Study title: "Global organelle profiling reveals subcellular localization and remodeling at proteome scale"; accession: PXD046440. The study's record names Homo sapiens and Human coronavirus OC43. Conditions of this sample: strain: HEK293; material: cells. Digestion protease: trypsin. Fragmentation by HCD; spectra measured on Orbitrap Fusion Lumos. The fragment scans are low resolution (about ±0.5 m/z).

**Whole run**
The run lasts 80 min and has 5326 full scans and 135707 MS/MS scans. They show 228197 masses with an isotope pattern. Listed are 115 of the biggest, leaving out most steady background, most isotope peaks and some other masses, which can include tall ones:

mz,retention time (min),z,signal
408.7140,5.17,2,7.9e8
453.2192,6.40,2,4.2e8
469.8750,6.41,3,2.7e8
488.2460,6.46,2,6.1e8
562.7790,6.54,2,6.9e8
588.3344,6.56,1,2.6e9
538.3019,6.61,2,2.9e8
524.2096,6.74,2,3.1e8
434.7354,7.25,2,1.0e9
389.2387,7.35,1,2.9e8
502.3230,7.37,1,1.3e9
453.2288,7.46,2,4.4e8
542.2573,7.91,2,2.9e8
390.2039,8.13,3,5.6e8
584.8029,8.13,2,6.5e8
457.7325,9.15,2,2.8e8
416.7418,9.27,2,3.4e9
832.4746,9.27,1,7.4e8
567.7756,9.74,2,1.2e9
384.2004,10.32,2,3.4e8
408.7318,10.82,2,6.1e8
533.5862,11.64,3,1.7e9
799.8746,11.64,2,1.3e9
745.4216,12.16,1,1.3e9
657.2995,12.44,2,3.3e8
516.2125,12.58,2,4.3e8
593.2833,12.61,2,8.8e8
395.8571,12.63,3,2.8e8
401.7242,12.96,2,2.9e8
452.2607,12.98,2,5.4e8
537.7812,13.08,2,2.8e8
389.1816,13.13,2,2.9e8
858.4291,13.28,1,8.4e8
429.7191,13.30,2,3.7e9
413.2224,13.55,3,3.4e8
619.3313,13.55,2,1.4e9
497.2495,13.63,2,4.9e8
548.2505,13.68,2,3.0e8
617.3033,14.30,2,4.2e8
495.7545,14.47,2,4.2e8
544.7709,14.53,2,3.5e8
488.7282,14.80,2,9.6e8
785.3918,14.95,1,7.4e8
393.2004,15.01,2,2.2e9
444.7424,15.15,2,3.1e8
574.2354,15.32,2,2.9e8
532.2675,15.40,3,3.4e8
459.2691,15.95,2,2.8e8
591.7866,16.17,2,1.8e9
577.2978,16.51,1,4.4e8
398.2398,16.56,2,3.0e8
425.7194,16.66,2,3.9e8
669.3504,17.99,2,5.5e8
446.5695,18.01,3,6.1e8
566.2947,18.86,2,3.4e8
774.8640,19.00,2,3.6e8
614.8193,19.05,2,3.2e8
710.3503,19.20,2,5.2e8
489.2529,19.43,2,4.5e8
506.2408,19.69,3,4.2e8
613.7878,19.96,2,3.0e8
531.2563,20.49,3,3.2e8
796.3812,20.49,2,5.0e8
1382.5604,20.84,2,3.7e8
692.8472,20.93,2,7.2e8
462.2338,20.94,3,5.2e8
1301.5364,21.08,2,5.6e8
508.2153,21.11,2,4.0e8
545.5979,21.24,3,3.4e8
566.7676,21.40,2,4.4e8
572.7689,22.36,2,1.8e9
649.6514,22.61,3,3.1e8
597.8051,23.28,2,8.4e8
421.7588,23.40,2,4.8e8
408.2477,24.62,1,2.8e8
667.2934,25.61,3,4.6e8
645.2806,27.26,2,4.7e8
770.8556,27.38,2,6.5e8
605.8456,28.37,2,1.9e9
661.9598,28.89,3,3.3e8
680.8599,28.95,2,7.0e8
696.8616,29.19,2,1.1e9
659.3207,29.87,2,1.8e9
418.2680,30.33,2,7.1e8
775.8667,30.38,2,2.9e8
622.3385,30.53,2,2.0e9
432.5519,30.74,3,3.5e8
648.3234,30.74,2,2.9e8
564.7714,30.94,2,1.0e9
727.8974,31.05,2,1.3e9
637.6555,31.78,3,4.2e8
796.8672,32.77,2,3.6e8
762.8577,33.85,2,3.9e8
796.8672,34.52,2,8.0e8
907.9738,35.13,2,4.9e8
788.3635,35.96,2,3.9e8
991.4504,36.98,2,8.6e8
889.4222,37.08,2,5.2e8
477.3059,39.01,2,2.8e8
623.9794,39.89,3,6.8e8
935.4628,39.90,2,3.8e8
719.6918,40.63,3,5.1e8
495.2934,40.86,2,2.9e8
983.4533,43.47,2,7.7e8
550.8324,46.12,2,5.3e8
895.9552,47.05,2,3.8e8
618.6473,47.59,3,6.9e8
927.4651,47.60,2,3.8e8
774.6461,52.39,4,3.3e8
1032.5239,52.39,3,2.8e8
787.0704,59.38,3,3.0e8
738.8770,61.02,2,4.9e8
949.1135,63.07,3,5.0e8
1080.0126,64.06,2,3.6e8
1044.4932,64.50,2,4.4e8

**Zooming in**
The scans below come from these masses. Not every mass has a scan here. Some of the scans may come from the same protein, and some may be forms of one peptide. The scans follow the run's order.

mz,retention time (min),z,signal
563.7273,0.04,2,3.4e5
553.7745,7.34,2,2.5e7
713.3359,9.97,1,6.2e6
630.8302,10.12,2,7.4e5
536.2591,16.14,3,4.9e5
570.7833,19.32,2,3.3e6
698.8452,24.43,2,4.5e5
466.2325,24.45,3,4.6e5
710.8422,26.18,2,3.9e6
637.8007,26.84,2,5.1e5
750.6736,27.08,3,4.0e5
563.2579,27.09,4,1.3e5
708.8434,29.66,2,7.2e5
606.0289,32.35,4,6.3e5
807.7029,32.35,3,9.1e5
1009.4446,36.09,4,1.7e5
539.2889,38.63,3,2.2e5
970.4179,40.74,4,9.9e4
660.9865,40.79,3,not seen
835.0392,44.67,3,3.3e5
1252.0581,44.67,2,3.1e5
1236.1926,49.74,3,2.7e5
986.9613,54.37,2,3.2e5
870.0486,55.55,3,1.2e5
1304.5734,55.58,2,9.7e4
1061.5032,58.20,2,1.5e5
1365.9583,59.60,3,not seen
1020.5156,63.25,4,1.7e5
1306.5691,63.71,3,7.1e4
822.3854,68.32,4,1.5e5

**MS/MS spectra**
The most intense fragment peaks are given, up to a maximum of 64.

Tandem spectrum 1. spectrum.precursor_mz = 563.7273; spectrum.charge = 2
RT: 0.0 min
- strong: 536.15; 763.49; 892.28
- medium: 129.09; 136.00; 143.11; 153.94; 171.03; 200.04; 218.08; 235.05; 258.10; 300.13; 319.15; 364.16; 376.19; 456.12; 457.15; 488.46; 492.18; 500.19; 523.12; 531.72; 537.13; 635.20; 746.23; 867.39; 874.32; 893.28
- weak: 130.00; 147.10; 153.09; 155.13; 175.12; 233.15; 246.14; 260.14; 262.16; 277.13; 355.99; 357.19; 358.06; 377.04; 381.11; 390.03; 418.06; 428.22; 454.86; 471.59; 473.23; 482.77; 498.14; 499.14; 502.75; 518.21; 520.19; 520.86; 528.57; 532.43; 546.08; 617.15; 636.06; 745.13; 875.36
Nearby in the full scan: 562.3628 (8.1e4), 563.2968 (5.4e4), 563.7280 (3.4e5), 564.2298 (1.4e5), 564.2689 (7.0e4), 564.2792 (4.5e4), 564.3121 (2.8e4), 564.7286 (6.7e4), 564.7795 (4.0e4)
Ions assigned:
y1+ +K: 147.10
y2+ +D: 262.16
y3+ +G: 319.15
y4+ +G: 376.19
y5+ +C[+57.0215]: 536.15
y6+ +V: 635.20
y7+ +Q: 763.49
y8+ +E: 892.28
y9++ +M[+15.9949]: 520.19
b2+ +SM[+15.9949]: 235.05
b3+ +E: 364.16
b4+ +Q: 492.18
y1-H2O+: 129.09
y5-H2O+: 518.21
y7-NH3+: 746.23
y8-H2O+: 874.32
b2-NH3+: 218.08
y4+ isotope: 377.04
y5+ isotope: 537.13
y6+ isotope: 636.06
y8+ isotope: 893.28
Hits:
- SM[+15.9949]EQVC[+57.0215]GGDK | 0.99
Source protein: Atlastin-2 (ATL2, Q8NHH9)

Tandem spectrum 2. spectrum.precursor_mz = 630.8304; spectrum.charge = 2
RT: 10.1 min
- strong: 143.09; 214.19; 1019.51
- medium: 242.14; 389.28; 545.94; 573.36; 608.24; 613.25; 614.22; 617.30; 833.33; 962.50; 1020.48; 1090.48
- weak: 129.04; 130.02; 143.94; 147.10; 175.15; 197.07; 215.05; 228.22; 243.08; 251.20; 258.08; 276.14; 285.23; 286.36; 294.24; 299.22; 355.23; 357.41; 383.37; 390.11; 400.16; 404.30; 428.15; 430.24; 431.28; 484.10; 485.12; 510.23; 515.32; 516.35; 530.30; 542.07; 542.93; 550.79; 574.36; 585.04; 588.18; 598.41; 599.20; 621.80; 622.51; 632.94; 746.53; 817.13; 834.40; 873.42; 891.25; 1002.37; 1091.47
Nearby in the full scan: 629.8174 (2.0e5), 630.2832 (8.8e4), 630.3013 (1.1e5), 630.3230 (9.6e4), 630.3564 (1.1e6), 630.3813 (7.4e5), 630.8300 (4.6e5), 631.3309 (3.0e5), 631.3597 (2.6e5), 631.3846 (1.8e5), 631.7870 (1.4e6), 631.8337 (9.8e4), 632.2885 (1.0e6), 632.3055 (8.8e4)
Ions assigned:
y1+ +K: 147.10
y4+ +NLR: 530.30
y5+ +S: 617.30
y6+ +E: 746.53
y7+ +S: 833.33
y8+ +E: 962.50
y9+ +G: 1019.51
y9++: 510.23
y10+ +A: 1090.48
y10++: 545.94
b2+ +[+57.0215]-LA: 242.14
b3+ +G: 299.22
b4+ +E: 428.15
b5+ +S: 515.32
y1-H2O+: 129.04
y2-H2O+: 285.23
y5-H2O+: 599.20
a1+: 143.09
a2+: 214.19
a4+: 400.16
precursor-H2O++: 621.80
y7+ isotope: 834.40
y9+ isotope: 1020.48
y10+ isotope: 1091.47
Hits:
- [+57.0215]-LAGESESNLRK | 0.80
- anything else | 0.20
Source protein: Transitional endoplasmic reticulum ATPase (VCP, P55072), if the peptide is right

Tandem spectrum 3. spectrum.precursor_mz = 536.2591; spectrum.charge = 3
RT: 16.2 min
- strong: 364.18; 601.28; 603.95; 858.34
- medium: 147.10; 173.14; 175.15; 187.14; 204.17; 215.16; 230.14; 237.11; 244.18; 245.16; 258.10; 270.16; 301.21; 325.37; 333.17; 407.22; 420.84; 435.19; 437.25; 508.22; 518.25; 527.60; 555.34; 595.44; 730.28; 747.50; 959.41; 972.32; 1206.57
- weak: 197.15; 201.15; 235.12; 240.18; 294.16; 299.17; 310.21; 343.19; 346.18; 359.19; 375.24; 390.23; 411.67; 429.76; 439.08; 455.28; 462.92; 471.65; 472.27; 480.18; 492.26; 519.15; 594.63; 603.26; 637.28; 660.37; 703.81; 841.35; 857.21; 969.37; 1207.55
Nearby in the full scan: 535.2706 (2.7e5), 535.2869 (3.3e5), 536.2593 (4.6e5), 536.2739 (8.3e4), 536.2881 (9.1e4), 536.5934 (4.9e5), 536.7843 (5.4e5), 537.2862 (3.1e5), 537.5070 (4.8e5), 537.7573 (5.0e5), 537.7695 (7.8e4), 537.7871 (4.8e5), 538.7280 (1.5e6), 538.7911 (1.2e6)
Ions assigned:
y1+ +K: 147.10
y3+ +GE: 333.17
y7+: 857.21
y8+ +D: 972.32
y9++ +H: 555.34
y10+ +P: 1206.57
y10++: 603.95
y11++ +I: 660.37
y12++ +S: 703.81
y13++ +S: 747.50
b2+ +IS: 201.15
y2-H2O+: 258.10
b3-H2O+: 270.16
a2+: 173.14
y10+ isotope: 1207.55
Hits:
- ISSIPHDLC[+57.0215]HNGEK | 0.99
Source protein: Stromal interaction molecule 2 (STIM2, Q9P246)

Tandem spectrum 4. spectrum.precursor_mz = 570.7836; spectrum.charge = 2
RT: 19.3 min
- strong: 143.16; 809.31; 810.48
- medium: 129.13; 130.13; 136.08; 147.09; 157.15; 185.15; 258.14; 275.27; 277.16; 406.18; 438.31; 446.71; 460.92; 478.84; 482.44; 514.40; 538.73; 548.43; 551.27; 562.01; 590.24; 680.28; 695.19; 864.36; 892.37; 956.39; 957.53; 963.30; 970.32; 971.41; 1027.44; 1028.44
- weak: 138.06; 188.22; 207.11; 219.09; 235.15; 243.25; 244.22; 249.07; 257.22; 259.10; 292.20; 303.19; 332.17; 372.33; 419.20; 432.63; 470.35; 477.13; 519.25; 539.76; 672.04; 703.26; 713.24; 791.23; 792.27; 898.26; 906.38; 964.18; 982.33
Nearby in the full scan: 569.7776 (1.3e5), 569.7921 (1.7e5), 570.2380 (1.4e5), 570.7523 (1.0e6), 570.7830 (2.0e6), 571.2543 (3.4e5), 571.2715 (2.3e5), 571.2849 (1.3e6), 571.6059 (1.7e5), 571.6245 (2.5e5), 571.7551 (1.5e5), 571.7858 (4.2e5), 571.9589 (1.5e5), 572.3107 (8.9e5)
Ions assigned:
y1+ +K: 147.09
y2+ +Q: 275.27
y3+ +Y: 438.31
y4+ +I: 551.27
y5+ +E: 680.28
y6+ +E: 809.31
y7+ +M[+15.9949]: 956.39
y7++: 478.84
y8+ +A: 1027.44
y8++: 514.40
b2+ +LA: 185.15
b3+ +M[+15.9949]: 332.17
b5+ +EE: 590.24
b6+ +I: 703.26
y2-H2O+: 257.22
y2-NH3+: 258.14
a2+: 157.15
precursor-H2O++: 562.01
imm Y: 136.08
y7+ isotope: 957.53
y8+ isotope: 1028.44
Hits:
- LAM[+15.9949]EEIYQK | 0.99
Source protein: Atlastin-2 (ATL2, Q8NHH9)

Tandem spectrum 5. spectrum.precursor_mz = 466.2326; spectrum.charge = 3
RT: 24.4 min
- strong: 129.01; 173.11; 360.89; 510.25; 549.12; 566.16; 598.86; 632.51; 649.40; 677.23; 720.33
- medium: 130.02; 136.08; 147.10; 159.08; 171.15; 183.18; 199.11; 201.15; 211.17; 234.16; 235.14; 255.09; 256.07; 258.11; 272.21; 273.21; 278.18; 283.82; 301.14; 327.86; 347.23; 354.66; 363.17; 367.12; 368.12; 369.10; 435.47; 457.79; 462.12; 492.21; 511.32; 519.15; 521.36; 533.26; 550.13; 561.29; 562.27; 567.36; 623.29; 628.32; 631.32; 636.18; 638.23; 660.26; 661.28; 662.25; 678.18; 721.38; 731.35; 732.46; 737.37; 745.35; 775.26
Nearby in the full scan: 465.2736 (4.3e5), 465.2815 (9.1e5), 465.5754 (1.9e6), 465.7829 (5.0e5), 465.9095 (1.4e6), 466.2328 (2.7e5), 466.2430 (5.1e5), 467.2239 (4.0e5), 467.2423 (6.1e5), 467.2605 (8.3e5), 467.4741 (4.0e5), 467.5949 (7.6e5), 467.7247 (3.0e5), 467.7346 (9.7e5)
Ions assigned:
y1+ +K: 147.10
y3+ +SE: 363.17
y4+ +F: 510.25
y5+ +L: 623.29
y6+ +P: 720.33
y6++: 360.89
b2+ +DR: 272.21
b4+ +YG: 492.21
b6+ +GQ: 677.23
b10++: 561.29
y2-H2O+: 258.11
b2-NH3+: 255.09
imm Y: 136.08
y4+ isotope: 511.32
b6+ isotope: 678.18
y6+ isotope: 721.38
Hits:
- DRYGGQPLFSEK | 0.99
Source protein: Heterogeneous nuclear ribonucleoprotein U-like protein 2 (HNRNPUL2, Q1KMD3)

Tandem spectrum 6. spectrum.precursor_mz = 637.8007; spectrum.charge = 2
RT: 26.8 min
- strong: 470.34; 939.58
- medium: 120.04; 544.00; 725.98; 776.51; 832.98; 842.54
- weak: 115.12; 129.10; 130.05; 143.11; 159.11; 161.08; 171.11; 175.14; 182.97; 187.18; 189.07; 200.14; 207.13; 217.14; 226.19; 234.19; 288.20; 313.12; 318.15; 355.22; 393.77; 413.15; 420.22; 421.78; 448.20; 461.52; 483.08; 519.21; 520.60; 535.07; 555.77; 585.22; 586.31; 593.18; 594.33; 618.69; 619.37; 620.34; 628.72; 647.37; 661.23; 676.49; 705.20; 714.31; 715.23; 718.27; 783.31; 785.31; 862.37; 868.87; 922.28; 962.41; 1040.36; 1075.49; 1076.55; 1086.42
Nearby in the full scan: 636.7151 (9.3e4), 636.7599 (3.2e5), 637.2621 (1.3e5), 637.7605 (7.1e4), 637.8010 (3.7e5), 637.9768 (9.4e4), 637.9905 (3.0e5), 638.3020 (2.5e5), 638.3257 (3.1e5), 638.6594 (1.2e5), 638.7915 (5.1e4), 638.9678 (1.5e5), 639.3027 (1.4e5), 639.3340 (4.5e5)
Ions assigned:
y1+ +R: 175.14
y2+ +L: 288.20
y3+ +C[+57.0215]: 448.20
y4+ +H: 585.22
y5+ +E: 714.31
y6+ +A: 785.31
y7+ +G: 842.54
y7++: 421.78
y8+ +P: 939.58
y8++: 470.34
y9+ +F: 1086.42
y9++: 544.00
y10++ +T: 594.33
b2+ +ST: 189.07
b2-H2O+: 171.11
b3-H2O+: 318.15
a2+: 161.08
imm F: 120.04
y4+ isotope: 586.31
y5+ isotope: 715.23
Hits:
- STFPGAEHC[+57.0215]LR | 0.99
Source protein: 28S rRNA (cytosine-C(5))-methyltransferase (NSUN5, Q96P11) (or a close relative)

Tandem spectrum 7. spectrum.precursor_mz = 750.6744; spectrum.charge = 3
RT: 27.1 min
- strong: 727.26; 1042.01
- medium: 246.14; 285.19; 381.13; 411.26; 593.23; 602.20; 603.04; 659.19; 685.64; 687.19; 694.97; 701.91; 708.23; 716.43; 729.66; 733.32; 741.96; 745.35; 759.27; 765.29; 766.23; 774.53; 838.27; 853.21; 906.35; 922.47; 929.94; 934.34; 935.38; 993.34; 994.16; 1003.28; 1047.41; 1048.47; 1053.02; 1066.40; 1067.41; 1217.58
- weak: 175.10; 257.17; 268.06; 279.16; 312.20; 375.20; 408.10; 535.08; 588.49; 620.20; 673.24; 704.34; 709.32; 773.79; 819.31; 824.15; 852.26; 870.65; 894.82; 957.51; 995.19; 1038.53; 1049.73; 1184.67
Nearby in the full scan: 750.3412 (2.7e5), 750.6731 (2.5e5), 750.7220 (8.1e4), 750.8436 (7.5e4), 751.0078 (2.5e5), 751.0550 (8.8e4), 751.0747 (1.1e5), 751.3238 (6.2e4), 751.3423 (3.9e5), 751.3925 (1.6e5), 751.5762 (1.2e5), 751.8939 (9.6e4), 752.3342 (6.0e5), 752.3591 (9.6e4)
Ions assigned:
y2+ +VK: 246.14
y3+ +E: 375.20
y6+ +QNS: 704.34
y7+ +D: 819.31
y8+ +D: 934.34
y10+ +HL: 1184.67
y11++ +C[+57.0215]: 673.24
b7+: 759.27
b8+ +F: 906.35
b9+ +C[+57.0215]: 1066.40
b10++ +H: 602.20
b12++ +LD: 716.43
b13++ +D: 773.79
b14++ +Q: 838.27
b15++ +N: 894.82
b17++ +SE: 1003.28
y6-NH3+: 687.19
y18-H2O++: 1038.53
y10++ or b10-H2O++: 593.23
y9+ or y18++: 1047.41
y8+ isotope: 935.38
Hits:
- RDISTEGFC[+57.0215]HLDDQNSEVK | 0.99
Source protein: Nucleic acid dioxygenase ALKBH1 (ALKBH1, Q13686)

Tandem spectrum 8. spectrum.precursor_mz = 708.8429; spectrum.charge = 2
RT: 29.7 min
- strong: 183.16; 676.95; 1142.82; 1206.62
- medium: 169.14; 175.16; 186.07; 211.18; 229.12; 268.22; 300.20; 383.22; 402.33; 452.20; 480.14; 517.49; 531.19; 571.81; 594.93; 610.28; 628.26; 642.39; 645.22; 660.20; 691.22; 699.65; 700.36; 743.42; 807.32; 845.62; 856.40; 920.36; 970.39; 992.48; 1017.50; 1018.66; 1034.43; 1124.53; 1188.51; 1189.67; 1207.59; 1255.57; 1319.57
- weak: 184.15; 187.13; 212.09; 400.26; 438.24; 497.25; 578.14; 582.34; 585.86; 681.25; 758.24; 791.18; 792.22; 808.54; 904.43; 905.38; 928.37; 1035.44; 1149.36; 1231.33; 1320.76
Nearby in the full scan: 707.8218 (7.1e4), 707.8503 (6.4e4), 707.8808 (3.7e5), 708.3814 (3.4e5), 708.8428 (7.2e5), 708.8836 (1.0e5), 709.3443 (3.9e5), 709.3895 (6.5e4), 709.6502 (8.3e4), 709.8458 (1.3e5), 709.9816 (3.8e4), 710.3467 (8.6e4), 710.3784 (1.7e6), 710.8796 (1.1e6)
Ions assigned:
y1+ +R: 175.16
y3+ +NI: 402.33
y4+ +E: 531.19
y5+ +E: 660.20
y6+ +M[+15.9949]: 807.32
y7+ +L: 920.36
y8+ +N: 1034.43
y9+ +D: 1149.36
y10+ +G: 1206.62
y11+ +L: 1319.57
b2+ +PL: 211.18
b3+ +G: 268.22
b4+ +D: 383.22
b5+ +N: 497.25
b6+ +L: 610.28
y8-NH3+: 1017.50
y10-H2O+: 1188.51
y10-H2O++: 594.93
b5-NH3+: 480.14
a2+: 183.16
precursor-H2O++: 699.65
y8+ isotope: 1035.44
y10-H2O+ isotope: 1189.67
y10+ isotope: 1207.59
y11+ isotope: 1320.76
Hits:
- PLGDNLM[+15.9949]EENIR | 0.99
Source protein: Atlastin-2 (ATL2, Q8NHH9)

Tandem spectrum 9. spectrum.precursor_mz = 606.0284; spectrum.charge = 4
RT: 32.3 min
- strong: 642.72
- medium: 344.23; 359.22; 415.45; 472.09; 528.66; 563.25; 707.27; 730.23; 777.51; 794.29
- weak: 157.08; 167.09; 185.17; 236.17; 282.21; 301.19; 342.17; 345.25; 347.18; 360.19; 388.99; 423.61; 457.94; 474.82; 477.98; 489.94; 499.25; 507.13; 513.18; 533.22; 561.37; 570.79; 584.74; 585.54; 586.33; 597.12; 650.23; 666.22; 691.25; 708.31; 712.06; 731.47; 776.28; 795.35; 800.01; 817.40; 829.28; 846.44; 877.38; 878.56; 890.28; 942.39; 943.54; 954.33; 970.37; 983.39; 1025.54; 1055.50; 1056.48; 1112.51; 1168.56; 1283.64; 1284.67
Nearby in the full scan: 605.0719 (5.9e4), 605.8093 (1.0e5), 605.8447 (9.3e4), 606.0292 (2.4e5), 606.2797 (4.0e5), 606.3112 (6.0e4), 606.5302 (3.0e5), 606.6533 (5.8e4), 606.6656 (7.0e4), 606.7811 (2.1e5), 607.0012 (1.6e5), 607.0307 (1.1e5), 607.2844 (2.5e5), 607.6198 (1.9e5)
Ions assigned:
y3+ +PSR: 359.22
y5+ +GM[+15.9949]: 563.25
y5++: 282.21
y6+ +S: 650.23
y7+ +G: 707.27
y8+ +S: 794.29
y9+ +C[+57.0215]: 954.33
y16++: 878.56
b2+ +YH: 301.19
b5+ +EVH: 666.22
b6+ +Y: 829.28
b6++: 415.45
b7+ +I: 942.39
b7++: 472.09
b8+ +L: 1055.50
b8++: 528.66
b9+ +L: 1168.56
b9++: 584.74
b10+ +D: 1283.64
b10++: 642.72
b11++ +P: 691.25
y1-H2O+: 157.08
y3-NH3+: 342.17
y8-H2O+: 776.28
b15-H2O++: 877.38
y3+ isotope: 360.19
y7+ isotope: 708.31
y8+ isotope: 795.35
b7+ isotope: 943.54
b8+ isotope: 1056.48
b10+ isotope: 1284.67
Hits:
- YHEVHYILLDPSC[+57.0215]SGSGM[+15.9949]PSR | 0.99
Source protein: 28S rRNA (cytosine-C(5))-methyltransferase (NSUN5, Q96P11)

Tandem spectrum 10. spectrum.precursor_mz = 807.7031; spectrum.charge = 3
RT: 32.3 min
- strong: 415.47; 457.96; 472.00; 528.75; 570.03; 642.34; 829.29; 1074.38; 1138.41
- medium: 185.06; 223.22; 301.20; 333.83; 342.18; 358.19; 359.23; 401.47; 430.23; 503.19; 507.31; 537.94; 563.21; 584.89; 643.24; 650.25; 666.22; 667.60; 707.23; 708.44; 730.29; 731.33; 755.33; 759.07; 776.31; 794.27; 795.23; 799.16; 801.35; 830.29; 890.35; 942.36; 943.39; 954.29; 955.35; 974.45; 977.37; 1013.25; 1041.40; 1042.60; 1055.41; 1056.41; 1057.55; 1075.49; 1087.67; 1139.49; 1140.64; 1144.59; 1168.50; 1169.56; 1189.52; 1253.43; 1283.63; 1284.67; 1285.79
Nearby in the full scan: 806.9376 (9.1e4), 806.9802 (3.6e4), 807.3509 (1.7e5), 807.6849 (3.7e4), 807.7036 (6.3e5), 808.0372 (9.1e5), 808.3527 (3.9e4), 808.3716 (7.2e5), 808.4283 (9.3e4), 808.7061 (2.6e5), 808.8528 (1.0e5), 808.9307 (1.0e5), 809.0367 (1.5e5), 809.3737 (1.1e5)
Same neutral mass as scan 9, in a different charge state and at about the same time. Recurring here: scan 9's b10+, b10++, y3+, y5+, y6+, y7+, y8+ and y9+.
Ions assigned:
y3+ +PSR: 359.23
y5+ +GM[+15.9949]: 563.21
y6+ +S: 650.25
y7+ +G: 707.23
y8+ +S: 794.27
y9+ +C[+57.0215]: 954.29
y10+ +S: 1041.40
y11+ +P: 1138.41
y11++: 570.03
y12+ +D: 1253.43
b2+ +YH: 301.20
b3+ +E: 430.23
b5+ +VH: 666.22
b5++: 333.83
b6+ +Y: 829.29
b7+ +I: 942.36
b7++: 472.00
b8+ +L: 1055.41
b9+ +L: 1168.50
b9++: 584.89
b10+ +D: 1283.63
b10++: 642.34
y3-NH3+: 342.18
y8-H2O+: 776.31
y8+ isotope: 795.23
b6+ isotope: 830.29
b7+ isotope: 943.39
y9+ isotope: 955.35
y11+ isotope: 1139.49
b10+ isotope: 1284.67
Hits:
- YHEVHYILLDPSC[+57.0215]SGSGM[+15.9949]PSR | 0.99
Source protein: 28S rRNA (cytosine-C(5))-methyltransferase (NSUN5, Q96P11)

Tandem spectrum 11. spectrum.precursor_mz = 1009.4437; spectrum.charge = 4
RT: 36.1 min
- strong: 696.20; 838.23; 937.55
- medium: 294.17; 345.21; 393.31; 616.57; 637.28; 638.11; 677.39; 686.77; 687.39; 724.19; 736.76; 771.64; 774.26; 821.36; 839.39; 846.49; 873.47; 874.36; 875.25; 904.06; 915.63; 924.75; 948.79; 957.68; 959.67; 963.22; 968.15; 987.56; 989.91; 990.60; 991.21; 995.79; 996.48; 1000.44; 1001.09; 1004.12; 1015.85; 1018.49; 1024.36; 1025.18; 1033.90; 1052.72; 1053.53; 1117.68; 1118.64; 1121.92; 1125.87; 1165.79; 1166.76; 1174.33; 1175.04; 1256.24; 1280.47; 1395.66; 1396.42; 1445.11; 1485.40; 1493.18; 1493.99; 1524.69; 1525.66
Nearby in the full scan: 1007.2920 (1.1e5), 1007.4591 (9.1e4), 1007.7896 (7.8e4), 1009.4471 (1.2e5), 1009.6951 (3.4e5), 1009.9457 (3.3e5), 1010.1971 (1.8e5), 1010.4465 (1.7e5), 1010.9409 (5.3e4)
Ions assigned:
y2+ +M[+15.9949]K: 294.17
y3+ +V: 393.31
y5+ +DE: 637.28
y6+ +S: 724.19
y7+ +N: 838.23
y8+ +V: 937.55
y11+ +DDL: 1280.47
y12+ +D: 1395.66
y13+ +E: 1524.69
b18++: 968.15
b19++ +L: 1024.36
b21++ +GE: 1117.68
b23++ +NY: 1256.24
b26+++ +EDD: 957.68
b27++ +D: 1493.18
y7-NH3+: 821.36
b20-H3PO4++: 1004.12
b22-H3PO4++: 1125.87
b22-H2O++ or y10+: 1165.79
y7+ isotope: 839.39
y13+ isotope: 1525.66
Hits:
- RRTSDPS[+79.9663]AAVNHVSSTTSLGENYEDDDLVNSDEVM[+15.9949]K | 0.35
- RRTS[+79.9663]DPSAAVNHVSSTTSLGENYEDDDLVNSDEVM[+15.9949]K | 0.25
- RRT[+79.9663]SDPSAAVNHVSSTTSLGENYEDDDLVNSDEVM[+15.9949]K | 0.10
- anything else | 0.30
Source protein: Atlastin-2 (ATL2, Q8NHH9), if the peptide is right

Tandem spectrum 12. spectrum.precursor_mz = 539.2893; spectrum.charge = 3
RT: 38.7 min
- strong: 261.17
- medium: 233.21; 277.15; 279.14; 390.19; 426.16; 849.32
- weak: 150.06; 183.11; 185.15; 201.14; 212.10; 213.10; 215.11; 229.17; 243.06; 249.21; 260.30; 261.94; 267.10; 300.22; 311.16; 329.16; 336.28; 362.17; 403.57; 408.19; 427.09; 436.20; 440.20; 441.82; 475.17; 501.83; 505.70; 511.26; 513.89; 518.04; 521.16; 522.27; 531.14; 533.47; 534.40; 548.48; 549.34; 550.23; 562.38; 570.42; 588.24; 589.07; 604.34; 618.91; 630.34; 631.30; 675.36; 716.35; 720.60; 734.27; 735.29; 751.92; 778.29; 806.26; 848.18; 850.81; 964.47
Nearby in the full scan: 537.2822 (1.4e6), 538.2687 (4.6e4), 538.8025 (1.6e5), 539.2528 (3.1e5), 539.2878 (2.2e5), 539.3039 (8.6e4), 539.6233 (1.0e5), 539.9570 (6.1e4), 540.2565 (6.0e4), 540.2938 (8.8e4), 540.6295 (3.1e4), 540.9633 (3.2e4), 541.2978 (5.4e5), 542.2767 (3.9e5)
Ions assigned:
y4+: 475.17
y5+ +I: 588.24
y13++: 751.92
b2+ +IA: 185.15
b5+ +VHE: 550.23
b7+ +PS: 734.27
b10-H2O++: 562.38
y5+ isotope: 589.07
Hits:
- IAVHEPSFM[+15.9949]ISQLK | 0.90
Source protein: Stromal interaction molecule 2 (STIM2, Q9P246)

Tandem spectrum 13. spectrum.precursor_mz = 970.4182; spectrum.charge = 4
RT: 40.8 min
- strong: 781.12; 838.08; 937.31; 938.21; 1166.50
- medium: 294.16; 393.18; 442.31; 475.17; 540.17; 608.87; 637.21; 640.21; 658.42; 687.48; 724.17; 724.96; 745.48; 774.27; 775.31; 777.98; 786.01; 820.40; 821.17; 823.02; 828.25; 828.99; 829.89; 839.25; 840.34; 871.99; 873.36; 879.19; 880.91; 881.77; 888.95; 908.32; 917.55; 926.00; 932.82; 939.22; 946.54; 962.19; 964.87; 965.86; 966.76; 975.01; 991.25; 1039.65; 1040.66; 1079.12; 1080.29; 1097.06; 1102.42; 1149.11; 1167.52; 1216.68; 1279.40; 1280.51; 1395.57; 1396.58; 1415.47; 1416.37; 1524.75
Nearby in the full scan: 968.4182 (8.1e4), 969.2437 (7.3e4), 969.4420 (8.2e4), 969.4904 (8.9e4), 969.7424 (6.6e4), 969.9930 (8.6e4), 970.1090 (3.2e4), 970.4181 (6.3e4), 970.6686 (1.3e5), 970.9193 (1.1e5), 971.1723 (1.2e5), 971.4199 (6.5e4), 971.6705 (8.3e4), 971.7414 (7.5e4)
Ions assigned:
y2+ +M[+15.9949]K: 294.16
y3+ +V: 393.18
y7+: 838.08
y8+ +V: 937.31
y12+: 1395.57
y13+ +E: 1524.75
b10+: 1079.12
b11++ +H: 608.87
b12++ +V: 658.42
b14++ +SS: 745.48
b18++: 946.54
b19++ +G: 975.01
b20++ +E: 1039.65
b22+++ +NY: 786.01
b26++: 1415.47
y7-NH3+: 821.17
b17-H2O++: 880.91
b19-H3PO4++: 926.00
b4+ or b10++: 540.17
y5+ or b5+: 637.21
y6+ or b6+: 724.17
y7+ isotope: 839.25
b10+ isotope: 1080.29
Hits:
- RTS[+79.9663]DPSAAVNHVSSTTSLGENYEDDDLVNSDEVM[+15.9949]K | 0.45
- RT[+79.9663]SDPSAAVNHVSSTTSLGENYEDDDLVNSDEVM[+15.9949]K | 0.20
- RTSDPS[+79.9663]AAVNHVSSTTSLGENYEDDDLVNSDEVM[+15.9949]K | 0.20
- anything else | 0.15
Source protein: Atlastin-2 (ATL2, Q8NHH9)

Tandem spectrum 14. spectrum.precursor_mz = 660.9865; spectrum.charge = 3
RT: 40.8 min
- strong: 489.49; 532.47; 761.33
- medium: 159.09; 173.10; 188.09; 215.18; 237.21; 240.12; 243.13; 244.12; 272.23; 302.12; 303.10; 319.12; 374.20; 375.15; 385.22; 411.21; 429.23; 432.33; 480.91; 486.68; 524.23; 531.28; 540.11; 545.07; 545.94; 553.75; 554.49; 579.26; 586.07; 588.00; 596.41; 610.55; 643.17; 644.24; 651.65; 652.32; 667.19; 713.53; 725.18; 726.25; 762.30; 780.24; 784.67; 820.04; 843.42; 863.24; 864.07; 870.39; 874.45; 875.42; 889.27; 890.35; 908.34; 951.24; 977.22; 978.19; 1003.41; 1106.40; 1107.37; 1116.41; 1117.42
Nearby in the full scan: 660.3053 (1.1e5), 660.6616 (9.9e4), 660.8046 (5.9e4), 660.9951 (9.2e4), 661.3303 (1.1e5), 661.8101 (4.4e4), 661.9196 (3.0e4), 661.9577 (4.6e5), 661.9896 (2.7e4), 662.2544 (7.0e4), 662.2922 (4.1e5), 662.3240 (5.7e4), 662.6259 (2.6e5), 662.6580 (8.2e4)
Ions assigned:
y2+ +PR: 272.23
y3+ +L: 385.22
y4+ +F: 532.47
y6+ +TQ: 761.33
y7+ +L: 874.45
y8+ +E: 1003.41
b2+ +VH: 237.21
b3+ +H: 374.20
b5+ +PD: 586.07
b7+ +YN: 863.24
b7++: 432.33
b8++ +N[+0.9840]: 489.49
b9+ +E: 1107.37
b9++: 554.49
b12++ +LTQ: 725.18
b8-H2O++: 480.91
y6+ isotope: 762.30
y7+ isotope: 875.42
Hits:
- VHHPDYNN[+0.9840]ELTQFLPR | 0.45
- VHHPDYN[+0.9840]NELTQFLPR | 0.25
- VHHPDYNNELTQ[+0.9840]FLPR | 0.20
- VHHPDYNNELTQFLPR isolated at M+1 | 0.05
Source protein: PDZ domain-containing protein 11 (PDZD11, Q5EBL8)

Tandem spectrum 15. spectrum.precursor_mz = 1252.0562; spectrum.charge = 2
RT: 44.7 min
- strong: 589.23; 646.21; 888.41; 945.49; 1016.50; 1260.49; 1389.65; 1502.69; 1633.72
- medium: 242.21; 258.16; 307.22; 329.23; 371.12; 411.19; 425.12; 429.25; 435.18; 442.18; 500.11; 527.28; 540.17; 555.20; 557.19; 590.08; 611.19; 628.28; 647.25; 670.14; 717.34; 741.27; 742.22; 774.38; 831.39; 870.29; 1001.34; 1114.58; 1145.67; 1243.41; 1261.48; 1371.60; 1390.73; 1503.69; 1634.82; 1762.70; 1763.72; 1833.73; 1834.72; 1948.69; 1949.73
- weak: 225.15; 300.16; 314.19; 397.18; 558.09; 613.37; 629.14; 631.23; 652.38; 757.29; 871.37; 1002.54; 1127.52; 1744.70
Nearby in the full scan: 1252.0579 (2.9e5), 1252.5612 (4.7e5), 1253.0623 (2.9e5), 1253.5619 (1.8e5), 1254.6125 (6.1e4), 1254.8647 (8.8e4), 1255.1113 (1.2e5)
Ions assigned:
y2+ +C[+57.0215]K: 307.22
y4+ +GA: 435.18
y6+ +PG: 589.23
y7+ +G: 646.21
y8+ +A: 717.34
y9+ +G: 774.38
y10+ +G: 831.39
y11+ +G: 888.41
y12+ +G: 945.49
y13+ +A: 1016.50
y14+ +E: 1145.67
y15+ +D: 1260.49
y15++: 631.23
y16+ +E: 1389.65
y17+ +L: 1502.69
y18+ +M: 1633.72
y19+ +E: 1762.70
y20+ +A: 1833.73
y21+ +D: 1948.69
b2+ +LQ: 242.21
b3+ +E: 371.12
b4+ +A: 442.18
b5+ +L: 555.20
b6+ +D: 670.14
b7+ +A: 741.27
b9+ +EM: 1001.34
b10+ +L: 1114.58
y7-H2O+: 628.28
y9-NH3+: 757.29
y14-H2O+: 1127.52
y16-H2O+: 1371.60
y19-H2O+: 1744.70
b2-NH3+: 225.15
b4-NH3+: 425.12
b6-H2O+: 652.38
a5+: 527.28
b8+ or y11-H2O+: 870.29
y6+ isotope: 590.08
y7-H2O+ isotope: 629.14
y7+ isotope: 647.25
y15+ isotope: 1261.48
y16+ isotope: 1390.73
y17+ isotope: 1503.69
y18+ isotope: 1634.82
y19+ isotope: 1763.72
y20+ isotope: 1834.72
y21+ isotope: 1949.73
Hits:
- LQEALDAEMLEDEAGGGGAGPGGAC[+57.0215]K | 0.99
Source protein: Heterogeneous nuclear ribonucleoprotein U-like protein 2 (HNRNPUL2, Q1KMD3)

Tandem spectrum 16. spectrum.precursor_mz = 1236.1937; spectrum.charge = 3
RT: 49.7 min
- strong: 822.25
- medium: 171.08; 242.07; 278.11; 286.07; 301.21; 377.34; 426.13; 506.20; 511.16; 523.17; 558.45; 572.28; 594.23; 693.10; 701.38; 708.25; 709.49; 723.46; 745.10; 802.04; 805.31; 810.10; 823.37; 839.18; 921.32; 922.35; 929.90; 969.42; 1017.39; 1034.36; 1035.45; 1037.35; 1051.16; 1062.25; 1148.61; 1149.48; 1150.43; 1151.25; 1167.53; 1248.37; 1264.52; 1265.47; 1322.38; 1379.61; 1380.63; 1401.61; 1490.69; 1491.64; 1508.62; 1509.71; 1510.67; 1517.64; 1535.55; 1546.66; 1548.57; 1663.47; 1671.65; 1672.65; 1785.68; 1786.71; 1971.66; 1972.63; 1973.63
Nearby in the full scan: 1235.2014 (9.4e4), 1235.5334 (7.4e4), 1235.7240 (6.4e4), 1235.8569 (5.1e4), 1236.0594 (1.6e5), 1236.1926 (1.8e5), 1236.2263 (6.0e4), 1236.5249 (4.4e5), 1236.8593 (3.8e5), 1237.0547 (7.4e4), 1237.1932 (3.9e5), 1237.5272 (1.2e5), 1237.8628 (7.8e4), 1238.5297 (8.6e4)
Ions assigned:
y2+ +MK: 278.11
y4+ +EV: 506.20
y6+ +SD: 708.25
y7+ +N: 822.25
y8+ +V: 921.32
y9+ +L: 1034.36
y10+ +D: 1149.48
y11+ +D: 1264.52
y12+ +D: 1379.61
y13+ +E: 1508.62
y14+ +Y: 1671.65
y15+ +N: 1785.68
y17+ +GE: 1971.66
b15+: 1535.55
y7-NH3+: 805.31
y9-NH3+: 1017.39
b2-H3PO4+: 171.08
b3-H3PO4+: 286.07
b15-H2O+: 1517.64
b20-H3PO4++: 969.42
b21-H3PO4++: 1051.16
y7+ isotope: 823.37
y8+ isotope: 922.35
y11+ isotope: 1265.47
y12+ isotope: 1380.63
y13+ isotope: 1509.71
y14+ isotope: 1672.65
y15+ isotope: 1786.71
y17+ isotope: 1972.63
Hits:
- TS[+79.9663]DPSAAVNHVSSTTSLGENYEDDDLVNSDEVMK | 0.35
- TSDPSAAVNHVS[+79.9663]STTSLGENYEDDDLVNSDEVMK | 0.15
- TSDPSAAVNHVSS[+79.9663]TTSLGENYEDDDLVNSDEVMK | 0.15
- TSDPS[+79.9663]AAVNHVSSTTSLGENYEDDDLVNSDEVMK | 0.10
- anything else | 0.25
Source protein: Atlastin-2 (ATL2, Q8NHH9), if the peptide is right

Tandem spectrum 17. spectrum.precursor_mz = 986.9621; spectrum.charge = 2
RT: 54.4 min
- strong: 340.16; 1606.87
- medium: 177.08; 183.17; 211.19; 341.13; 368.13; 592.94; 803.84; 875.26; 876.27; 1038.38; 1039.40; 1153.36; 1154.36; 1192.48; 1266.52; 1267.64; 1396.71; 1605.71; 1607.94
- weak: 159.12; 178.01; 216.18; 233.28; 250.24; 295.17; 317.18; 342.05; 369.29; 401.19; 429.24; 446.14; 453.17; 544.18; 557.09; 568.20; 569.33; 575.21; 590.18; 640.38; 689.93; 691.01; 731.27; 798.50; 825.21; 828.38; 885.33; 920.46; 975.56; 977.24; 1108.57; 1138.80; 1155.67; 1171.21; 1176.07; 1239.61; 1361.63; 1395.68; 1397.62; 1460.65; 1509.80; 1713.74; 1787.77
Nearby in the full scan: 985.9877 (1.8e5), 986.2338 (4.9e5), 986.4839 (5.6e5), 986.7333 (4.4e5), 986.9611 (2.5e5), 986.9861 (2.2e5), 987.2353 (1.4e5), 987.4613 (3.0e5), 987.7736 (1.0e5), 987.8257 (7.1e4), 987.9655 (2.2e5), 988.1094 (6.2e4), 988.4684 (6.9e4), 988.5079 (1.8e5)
Ions assigned:
y3+ +AVK: 317.18
y4+ +E: 446.14
y5+ +E: 575.21
y8+ +GQD: 875.26
y9+ +Y: 1038.38
y10+ +D: 1153.36
y11+ +I: 1266.52
y12+ +E: 1395.68
y14+ +PL: 1605.71
y14++: 803.84
b2+ +[+57.0215]-FY: 368.13
y10-H2O++: 568.20
a1+: 177.08
a2+: 340.16
y9+ isotope: 1039.40
Hits:
- [+57.0215]-FYPLEIDYGQDEEAVK | 0.80
- anything else | 0.20
Source protein: Poly [ADP-ribose] polymerase 1 (PARP1, P09874), if the peptide is right

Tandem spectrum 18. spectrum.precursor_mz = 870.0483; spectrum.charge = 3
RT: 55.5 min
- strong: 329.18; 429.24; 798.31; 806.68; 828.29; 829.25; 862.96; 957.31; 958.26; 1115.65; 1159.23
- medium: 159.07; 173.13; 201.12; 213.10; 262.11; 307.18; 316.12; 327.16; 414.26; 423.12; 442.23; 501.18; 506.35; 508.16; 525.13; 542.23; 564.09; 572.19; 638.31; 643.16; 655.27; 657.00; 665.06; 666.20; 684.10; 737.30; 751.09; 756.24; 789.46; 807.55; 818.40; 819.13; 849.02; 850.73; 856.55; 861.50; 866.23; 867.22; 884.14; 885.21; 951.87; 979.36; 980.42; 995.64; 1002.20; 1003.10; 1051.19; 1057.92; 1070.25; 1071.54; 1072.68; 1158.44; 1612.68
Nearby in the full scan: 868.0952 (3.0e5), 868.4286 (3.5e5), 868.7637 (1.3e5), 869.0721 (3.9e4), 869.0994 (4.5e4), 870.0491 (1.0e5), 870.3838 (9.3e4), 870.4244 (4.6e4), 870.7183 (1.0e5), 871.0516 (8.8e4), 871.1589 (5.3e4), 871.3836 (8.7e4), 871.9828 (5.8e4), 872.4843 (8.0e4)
Ions assigned:
y2+ +C[+57.0215]K: 307.18
y4+ +QE: 564.09
y5+ +T: 665.06
y6+ +Y: 828.29
y7+ +E: 957.31
y8+ +L: 1070.25
y10++ +SQ: 643.16
y13++ +PDN: 806.68
y14++ +I: 862.96
b2+ +TV: 201.12
b3+ +D: 316.12
b3++: 159.07
b6+ +FC[+57.0215]N: 737.30
b7+ +F: 884.14
a2+: 173.13
Hits:
- TVDFC[+57.0215]NFIPDNSQLEYTQEC[+57.0215]K | 0.99
Source protein: Regulator of MON1-CCZ1 complex (RMC1, Q96DM3)

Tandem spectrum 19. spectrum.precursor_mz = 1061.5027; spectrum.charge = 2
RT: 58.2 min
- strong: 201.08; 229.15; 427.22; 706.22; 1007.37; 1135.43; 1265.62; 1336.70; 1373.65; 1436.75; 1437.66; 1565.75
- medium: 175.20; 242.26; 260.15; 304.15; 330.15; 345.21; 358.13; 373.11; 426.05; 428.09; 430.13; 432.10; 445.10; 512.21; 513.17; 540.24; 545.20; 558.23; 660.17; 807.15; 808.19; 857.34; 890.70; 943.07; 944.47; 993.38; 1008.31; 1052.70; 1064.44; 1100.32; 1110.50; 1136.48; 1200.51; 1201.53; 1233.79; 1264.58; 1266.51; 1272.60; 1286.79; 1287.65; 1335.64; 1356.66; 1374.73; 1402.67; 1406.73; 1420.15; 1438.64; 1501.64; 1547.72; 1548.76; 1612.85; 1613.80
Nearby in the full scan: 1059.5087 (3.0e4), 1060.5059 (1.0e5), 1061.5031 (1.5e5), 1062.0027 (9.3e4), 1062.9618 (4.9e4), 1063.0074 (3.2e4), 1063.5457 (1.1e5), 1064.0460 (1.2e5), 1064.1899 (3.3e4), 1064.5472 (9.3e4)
Ions assigned:
y1+ +R: 175.20
y2+ +E: 304.15
y3+ +Q: 432.10
y4+ +L: 545.20
y5+ +D: 660.17
y6+ +M[+15.9949]: 807.15
y8+ +SL: 1007.37
y9+ +Q: 1135.43
y10+ +E: 1264.58
y11+ +A: 1335.64
y12+ +T: 1436.75
b2+ +DL: 229.15
b3+ +E: 358.13
b4+ +S: 445.10
b5+ +L: 558.23
b4-H2O+: 427.22
b5-H2O+: 540.24
a2+: 201.08
a3+: 330.15
a12+: 1287.65
precursor-H2O++: 1052.70
b4-H2O+ isotope: 428.09
y8+ isotope: 1008.31
y9+ isotope: 1136.48
Hits:
- DLESLQTAEQSLM[+15.9949]DLQER | 0.99
Source protein: Stromal interaction molecule 2 (STIM2, Q9P246)

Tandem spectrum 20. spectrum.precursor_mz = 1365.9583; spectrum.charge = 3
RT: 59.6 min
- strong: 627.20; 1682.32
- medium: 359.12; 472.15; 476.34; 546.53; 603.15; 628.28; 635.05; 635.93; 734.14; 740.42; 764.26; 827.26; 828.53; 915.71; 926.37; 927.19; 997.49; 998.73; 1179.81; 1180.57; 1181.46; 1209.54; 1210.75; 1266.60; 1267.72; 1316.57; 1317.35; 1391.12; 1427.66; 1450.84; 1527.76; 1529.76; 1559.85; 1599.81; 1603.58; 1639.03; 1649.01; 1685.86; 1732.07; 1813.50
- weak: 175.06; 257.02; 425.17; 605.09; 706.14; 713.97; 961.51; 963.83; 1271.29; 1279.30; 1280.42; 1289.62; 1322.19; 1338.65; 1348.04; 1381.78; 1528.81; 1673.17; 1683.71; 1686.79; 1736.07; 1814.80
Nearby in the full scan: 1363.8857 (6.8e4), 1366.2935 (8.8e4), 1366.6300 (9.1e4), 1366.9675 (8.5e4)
Ions assigned:
y1+ +R: 175.06
y5+: 627.20
y6+ +I: 740.42
y7+ +S: 827.26
y8+ +V: 926.37
y9+ +A: 997.49
y11+ +PD: 1209.54
y12+ +G: 1266.60
y13++ +C[+57.0215]: 713.97
y14+ +T: 1527.76
y14++: 764.26
y16+ +SA: 1685.86
y18++ +LQ: 963.83
y25++: 1391.12
b4+: 359.12
b5+ +L: 472.15
b6+ +Y: 635.05
b7+ +V: 734.14
b13+: 1316.57
y23-H2O++: 1289.62
y25-H2O++: 1381.78
b10-H2O+: 961.51
y5+ isotope: 628.28
y8+ isotope: 927.19
y14+ isotope: 1528.81
y16+ isotope: 1686.79
Hits:
- GDADLYVSASSLHPSFDDYELQSATC[+57.0215]GPDAVSIPAHFR | 0.99
Source protein: UPF0669 protein C6orf120 (C6orf120, Q7Z4R8)

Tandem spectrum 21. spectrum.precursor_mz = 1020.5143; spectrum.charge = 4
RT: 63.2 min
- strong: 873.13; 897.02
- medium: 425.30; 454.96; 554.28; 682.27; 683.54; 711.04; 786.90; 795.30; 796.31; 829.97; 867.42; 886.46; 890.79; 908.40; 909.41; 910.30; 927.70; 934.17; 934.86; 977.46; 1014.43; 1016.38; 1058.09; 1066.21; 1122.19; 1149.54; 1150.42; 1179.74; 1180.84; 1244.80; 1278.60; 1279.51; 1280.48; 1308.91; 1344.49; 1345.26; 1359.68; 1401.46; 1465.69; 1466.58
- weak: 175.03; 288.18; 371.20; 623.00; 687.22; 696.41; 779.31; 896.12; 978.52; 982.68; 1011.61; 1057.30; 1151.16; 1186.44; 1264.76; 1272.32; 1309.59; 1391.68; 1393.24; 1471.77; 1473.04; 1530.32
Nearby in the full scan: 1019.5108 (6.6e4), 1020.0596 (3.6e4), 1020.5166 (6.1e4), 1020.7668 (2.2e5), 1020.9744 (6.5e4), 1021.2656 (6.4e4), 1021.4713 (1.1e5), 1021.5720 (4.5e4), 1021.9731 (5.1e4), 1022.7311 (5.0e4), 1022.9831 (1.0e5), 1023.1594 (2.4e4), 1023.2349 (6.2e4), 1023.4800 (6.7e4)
Ions assigned:
y1+ +R: 175.03
y2+ +I: 288.18
y3+ +H: 425.30
y4+ +E: 554.28
y5+ +Q: 682.27
y6+ +L: 795.30
y7+ +L: 908.40
y9+ +QI: 1149.54
y10+ +E: 1278.60
y11+ +L: 1391.68
y11++: 696.41
b19++: 1122.19
b20++ +D: 1179.74
b20+++: 786.90
b21+++ +E: 829.97
b22++ +E: 1308.91
b22+++: 873.13
b24+++ +AL: 934.17
b25+++ +E: 977.46
b23++ or y22-H2O++: 1344.49
y7+ isotope: 909.41
y9+ isotope: 1150.42
Hits:
- KPC[+57.0215]PVQIVLAHEDDHNFELDEEALEQILLQEHIR isolated at M+1 | 0.60
- KPC[+57.0215]PVQ[+0.9840]IVLAHEDDHNFELDEEALEQILLQEHIR | 0.20
- anything else | 0.20
Source protein: Atlastin-2 (ATL2, Q8NHH9)

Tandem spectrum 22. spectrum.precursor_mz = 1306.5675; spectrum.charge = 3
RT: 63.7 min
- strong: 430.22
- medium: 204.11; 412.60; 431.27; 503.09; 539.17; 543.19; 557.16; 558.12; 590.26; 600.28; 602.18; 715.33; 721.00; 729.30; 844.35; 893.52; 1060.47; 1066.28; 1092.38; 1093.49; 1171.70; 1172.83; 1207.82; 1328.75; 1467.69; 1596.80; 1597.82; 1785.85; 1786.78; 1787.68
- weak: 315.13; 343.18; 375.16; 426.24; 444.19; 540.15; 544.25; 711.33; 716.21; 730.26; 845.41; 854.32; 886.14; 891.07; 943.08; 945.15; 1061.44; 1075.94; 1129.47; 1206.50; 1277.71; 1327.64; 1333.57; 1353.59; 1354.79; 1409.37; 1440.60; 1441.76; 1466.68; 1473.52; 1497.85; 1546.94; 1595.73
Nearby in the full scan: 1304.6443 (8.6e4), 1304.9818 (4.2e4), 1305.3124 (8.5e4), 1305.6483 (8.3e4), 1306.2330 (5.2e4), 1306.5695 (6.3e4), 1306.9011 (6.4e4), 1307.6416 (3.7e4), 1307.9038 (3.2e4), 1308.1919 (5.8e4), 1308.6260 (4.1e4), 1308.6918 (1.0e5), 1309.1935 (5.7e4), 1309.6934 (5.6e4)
Ions assigned:
y2+ +GK: 204.11
y4+ +PE: 430.22
y5+ +I: 543.19
y6+ +G: 600.28
y7+ +E: 729.30
b5+: 503.09
b6+ +V: 602.18
b7+ +L: 715.33
b8+ +E: 844.35
b10+ +TF: 1092.38
b11+ +N: 1206.50
b12+ +F: 1353.59
b13+ +L: 1466.68
b14+ +E: 1595.73
b16++ +NA: 891.07
b21++: 1171.70
y3-H2O+: 315.13
y7-H2O+: 711.33
y4+ isotope: 431.27
b7+ isotope: 716.21
y7+ isotope: 730.26
b8+ isotope: 845.41
b10+ isotope: 1093.49
b14+ isotope: 1596.80
Hits:
- RSSGDVLETFNFLENADDSDEDEENDMIEGIPEGK isolated at M+1 | 0.98
Source protein: Striatin-3 (STRN3, Q13033)

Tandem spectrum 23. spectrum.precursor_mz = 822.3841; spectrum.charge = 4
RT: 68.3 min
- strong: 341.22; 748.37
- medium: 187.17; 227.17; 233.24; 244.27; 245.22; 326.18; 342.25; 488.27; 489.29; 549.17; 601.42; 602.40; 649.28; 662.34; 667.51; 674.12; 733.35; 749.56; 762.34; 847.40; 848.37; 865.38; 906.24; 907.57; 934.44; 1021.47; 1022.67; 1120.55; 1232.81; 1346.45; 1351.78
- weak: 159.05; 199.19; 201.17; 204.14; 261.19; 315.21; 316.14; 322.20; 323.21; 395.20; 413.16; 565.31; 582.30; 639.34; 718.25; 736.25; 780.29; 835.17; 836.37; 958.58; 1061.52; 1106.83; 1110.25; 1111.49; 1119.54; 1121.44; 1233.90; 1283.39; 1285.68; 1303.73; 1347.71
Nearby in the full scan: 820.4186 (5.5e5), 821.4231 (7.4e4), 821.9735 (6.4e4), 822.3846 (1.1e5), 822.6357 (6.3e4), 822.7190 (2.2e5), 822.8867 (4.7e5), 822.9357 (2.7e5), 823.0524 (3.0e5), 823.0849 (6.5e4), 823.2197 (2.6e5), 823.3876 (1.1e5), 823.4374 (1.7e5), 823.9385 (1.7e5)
Ions assigned: no ion series assigned
Hits: unassigned

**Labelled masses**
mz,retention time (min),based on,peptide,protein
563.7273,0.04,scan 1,SM[+15.9949]EQVC[+57.0215]GGDK,ATL2
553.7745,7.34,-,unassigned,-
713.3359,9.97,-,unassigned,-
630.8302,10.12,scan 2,[+57.0215]-LAGESESNLRK (uncertain),"VCP, if the peptide is right"
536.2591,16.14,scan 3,ISSIPHDLC[+57.0215]HNGEK,STIM2
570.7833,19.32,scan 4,LAM[+15.9949]EEIYQK,ATL2
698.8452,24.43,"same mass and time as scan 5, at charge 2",DRYGGQPLFSEK,HNRNPUL2
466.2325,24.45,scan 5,DRYGGQPLFSEK,HNRNPUL2
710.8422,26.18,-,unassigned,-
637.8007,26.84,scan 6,STFPGAEHC[+57.0215]LR,NSUN5 (or a close relative)
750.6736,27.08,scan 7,RDISTEGFC[+57.0215]HLDDQNSEVK,ALKBH1
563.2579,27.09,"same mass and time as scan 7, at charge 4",RDISTEGFC[+57.0215]HLDDQNSEVK,ALKBH1
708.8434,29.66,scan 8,PLGDNLM[+15.9949]EENIR,ATL2
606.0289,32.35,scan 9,YHEVHYILLDPSC[+57.0215]SGSGM[+15.9949]PSR,NSUN5
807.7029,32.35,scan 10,YHEVHYILLDPSC[+57.0215]SGSGM[+15.9949]PSR,NSUN5
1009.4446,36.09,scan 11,RRTSDPS[+79.9663]AAVNHVSSTTSLGENYEDDDLVNSDEVM[+15.9949]K (only a guess),"ATL2, if the peptide is right"
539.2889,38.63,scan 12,IAVHEPSFM[+15.9949]ISQLK,STIM2
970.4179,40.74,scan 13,RTS[+79.9663]DPSAAVNHVSSTTSLGENYEDDDLVNSDEVM[+15.9949]K (site uncertain),ATL2
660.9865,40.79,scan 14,VHHPDYNN[+0.9840]ELTQFLPR (modification uncertain),PDZD11
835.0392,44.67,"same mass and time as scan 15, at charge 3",LQEALDAEMLEDEAGGGGAGPGGAC[+57.0215]K,HNRNPUL2
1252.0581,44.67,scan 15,LQEALDAEMLEDEAGGGGAGPGGAC[+57.0215]K,HNRNPUL2
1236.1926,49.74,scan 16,TS[+79.9663]DPSAAVNHVSSTTSLGENYEDDDLVNSDEVMK (only a guess),"ATL2, if the peptide is right"
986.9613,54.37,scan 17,[+57.0215]-FYPLEIDYGQDEEAVK (uncertain),"PARP1, if the peptide is right"
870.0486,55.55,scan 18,TVDFC[+57.0215]NFIPDNSQLEYTQEC[+57.0215]K,RMC1
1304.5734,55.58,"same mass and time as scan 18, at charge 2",TVDFC[+57.0215]NFIPDNSQLEYTQEC[+57.0215]K,RMC1
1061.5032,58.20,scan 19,DLESLQTAEQSLM[+15.9949]DLQER,STIM2
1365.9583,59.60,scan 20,GDADLYVSASSLHPSFDDYELQSATC[+57.0215]GPDAVSIPAHFR,C6orf120
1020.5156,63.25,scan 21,KPC[+57.0215]PVQIVLAHEDDHNFELDEEALEQILLQEHIR isolated at M+1 (uncertain),ATL2
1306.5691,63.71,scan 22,RSSGDVLETFNFLENADDSDEDEENDMIEGIPEGK isolated at M+1,STRN3
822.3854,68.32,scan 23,unassigned,-

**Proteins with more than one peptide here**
- Scans 1, 4, 8, 13 and 21: 5 peptides of Atlastin-2 (ATL2, Q8NHH9). These scans cover residues 22-90, 226-234, 397-406 and 548-559 of its 583 residues. Scans 11 and 16 may belong here too.
- Scans 3, 12 and 19: 3 peptides of Stromal interaction molecule 2 (STIM2, Q9P246). These scans cover residues 171-184, 251-268 and 717-730 of its 746 residues.
- Scans 5 and 15: 2 peptides of Heterogeneous nuclear ribonucleoprotein U-like protein 2 (HNRNPUL2, Q1KMD3). These scans cover residues 33-58 and 262-273 of its 747 residues.
- Scans 6, 9 and 10: 2 peptides of 28S rRNA (cytosine-C(5))-methyltransferase (NSUN5, Q96P11). These scans cover residues 296-316 and 396-406 of its 429 residues. 1 of the peptides could also come from a close relative.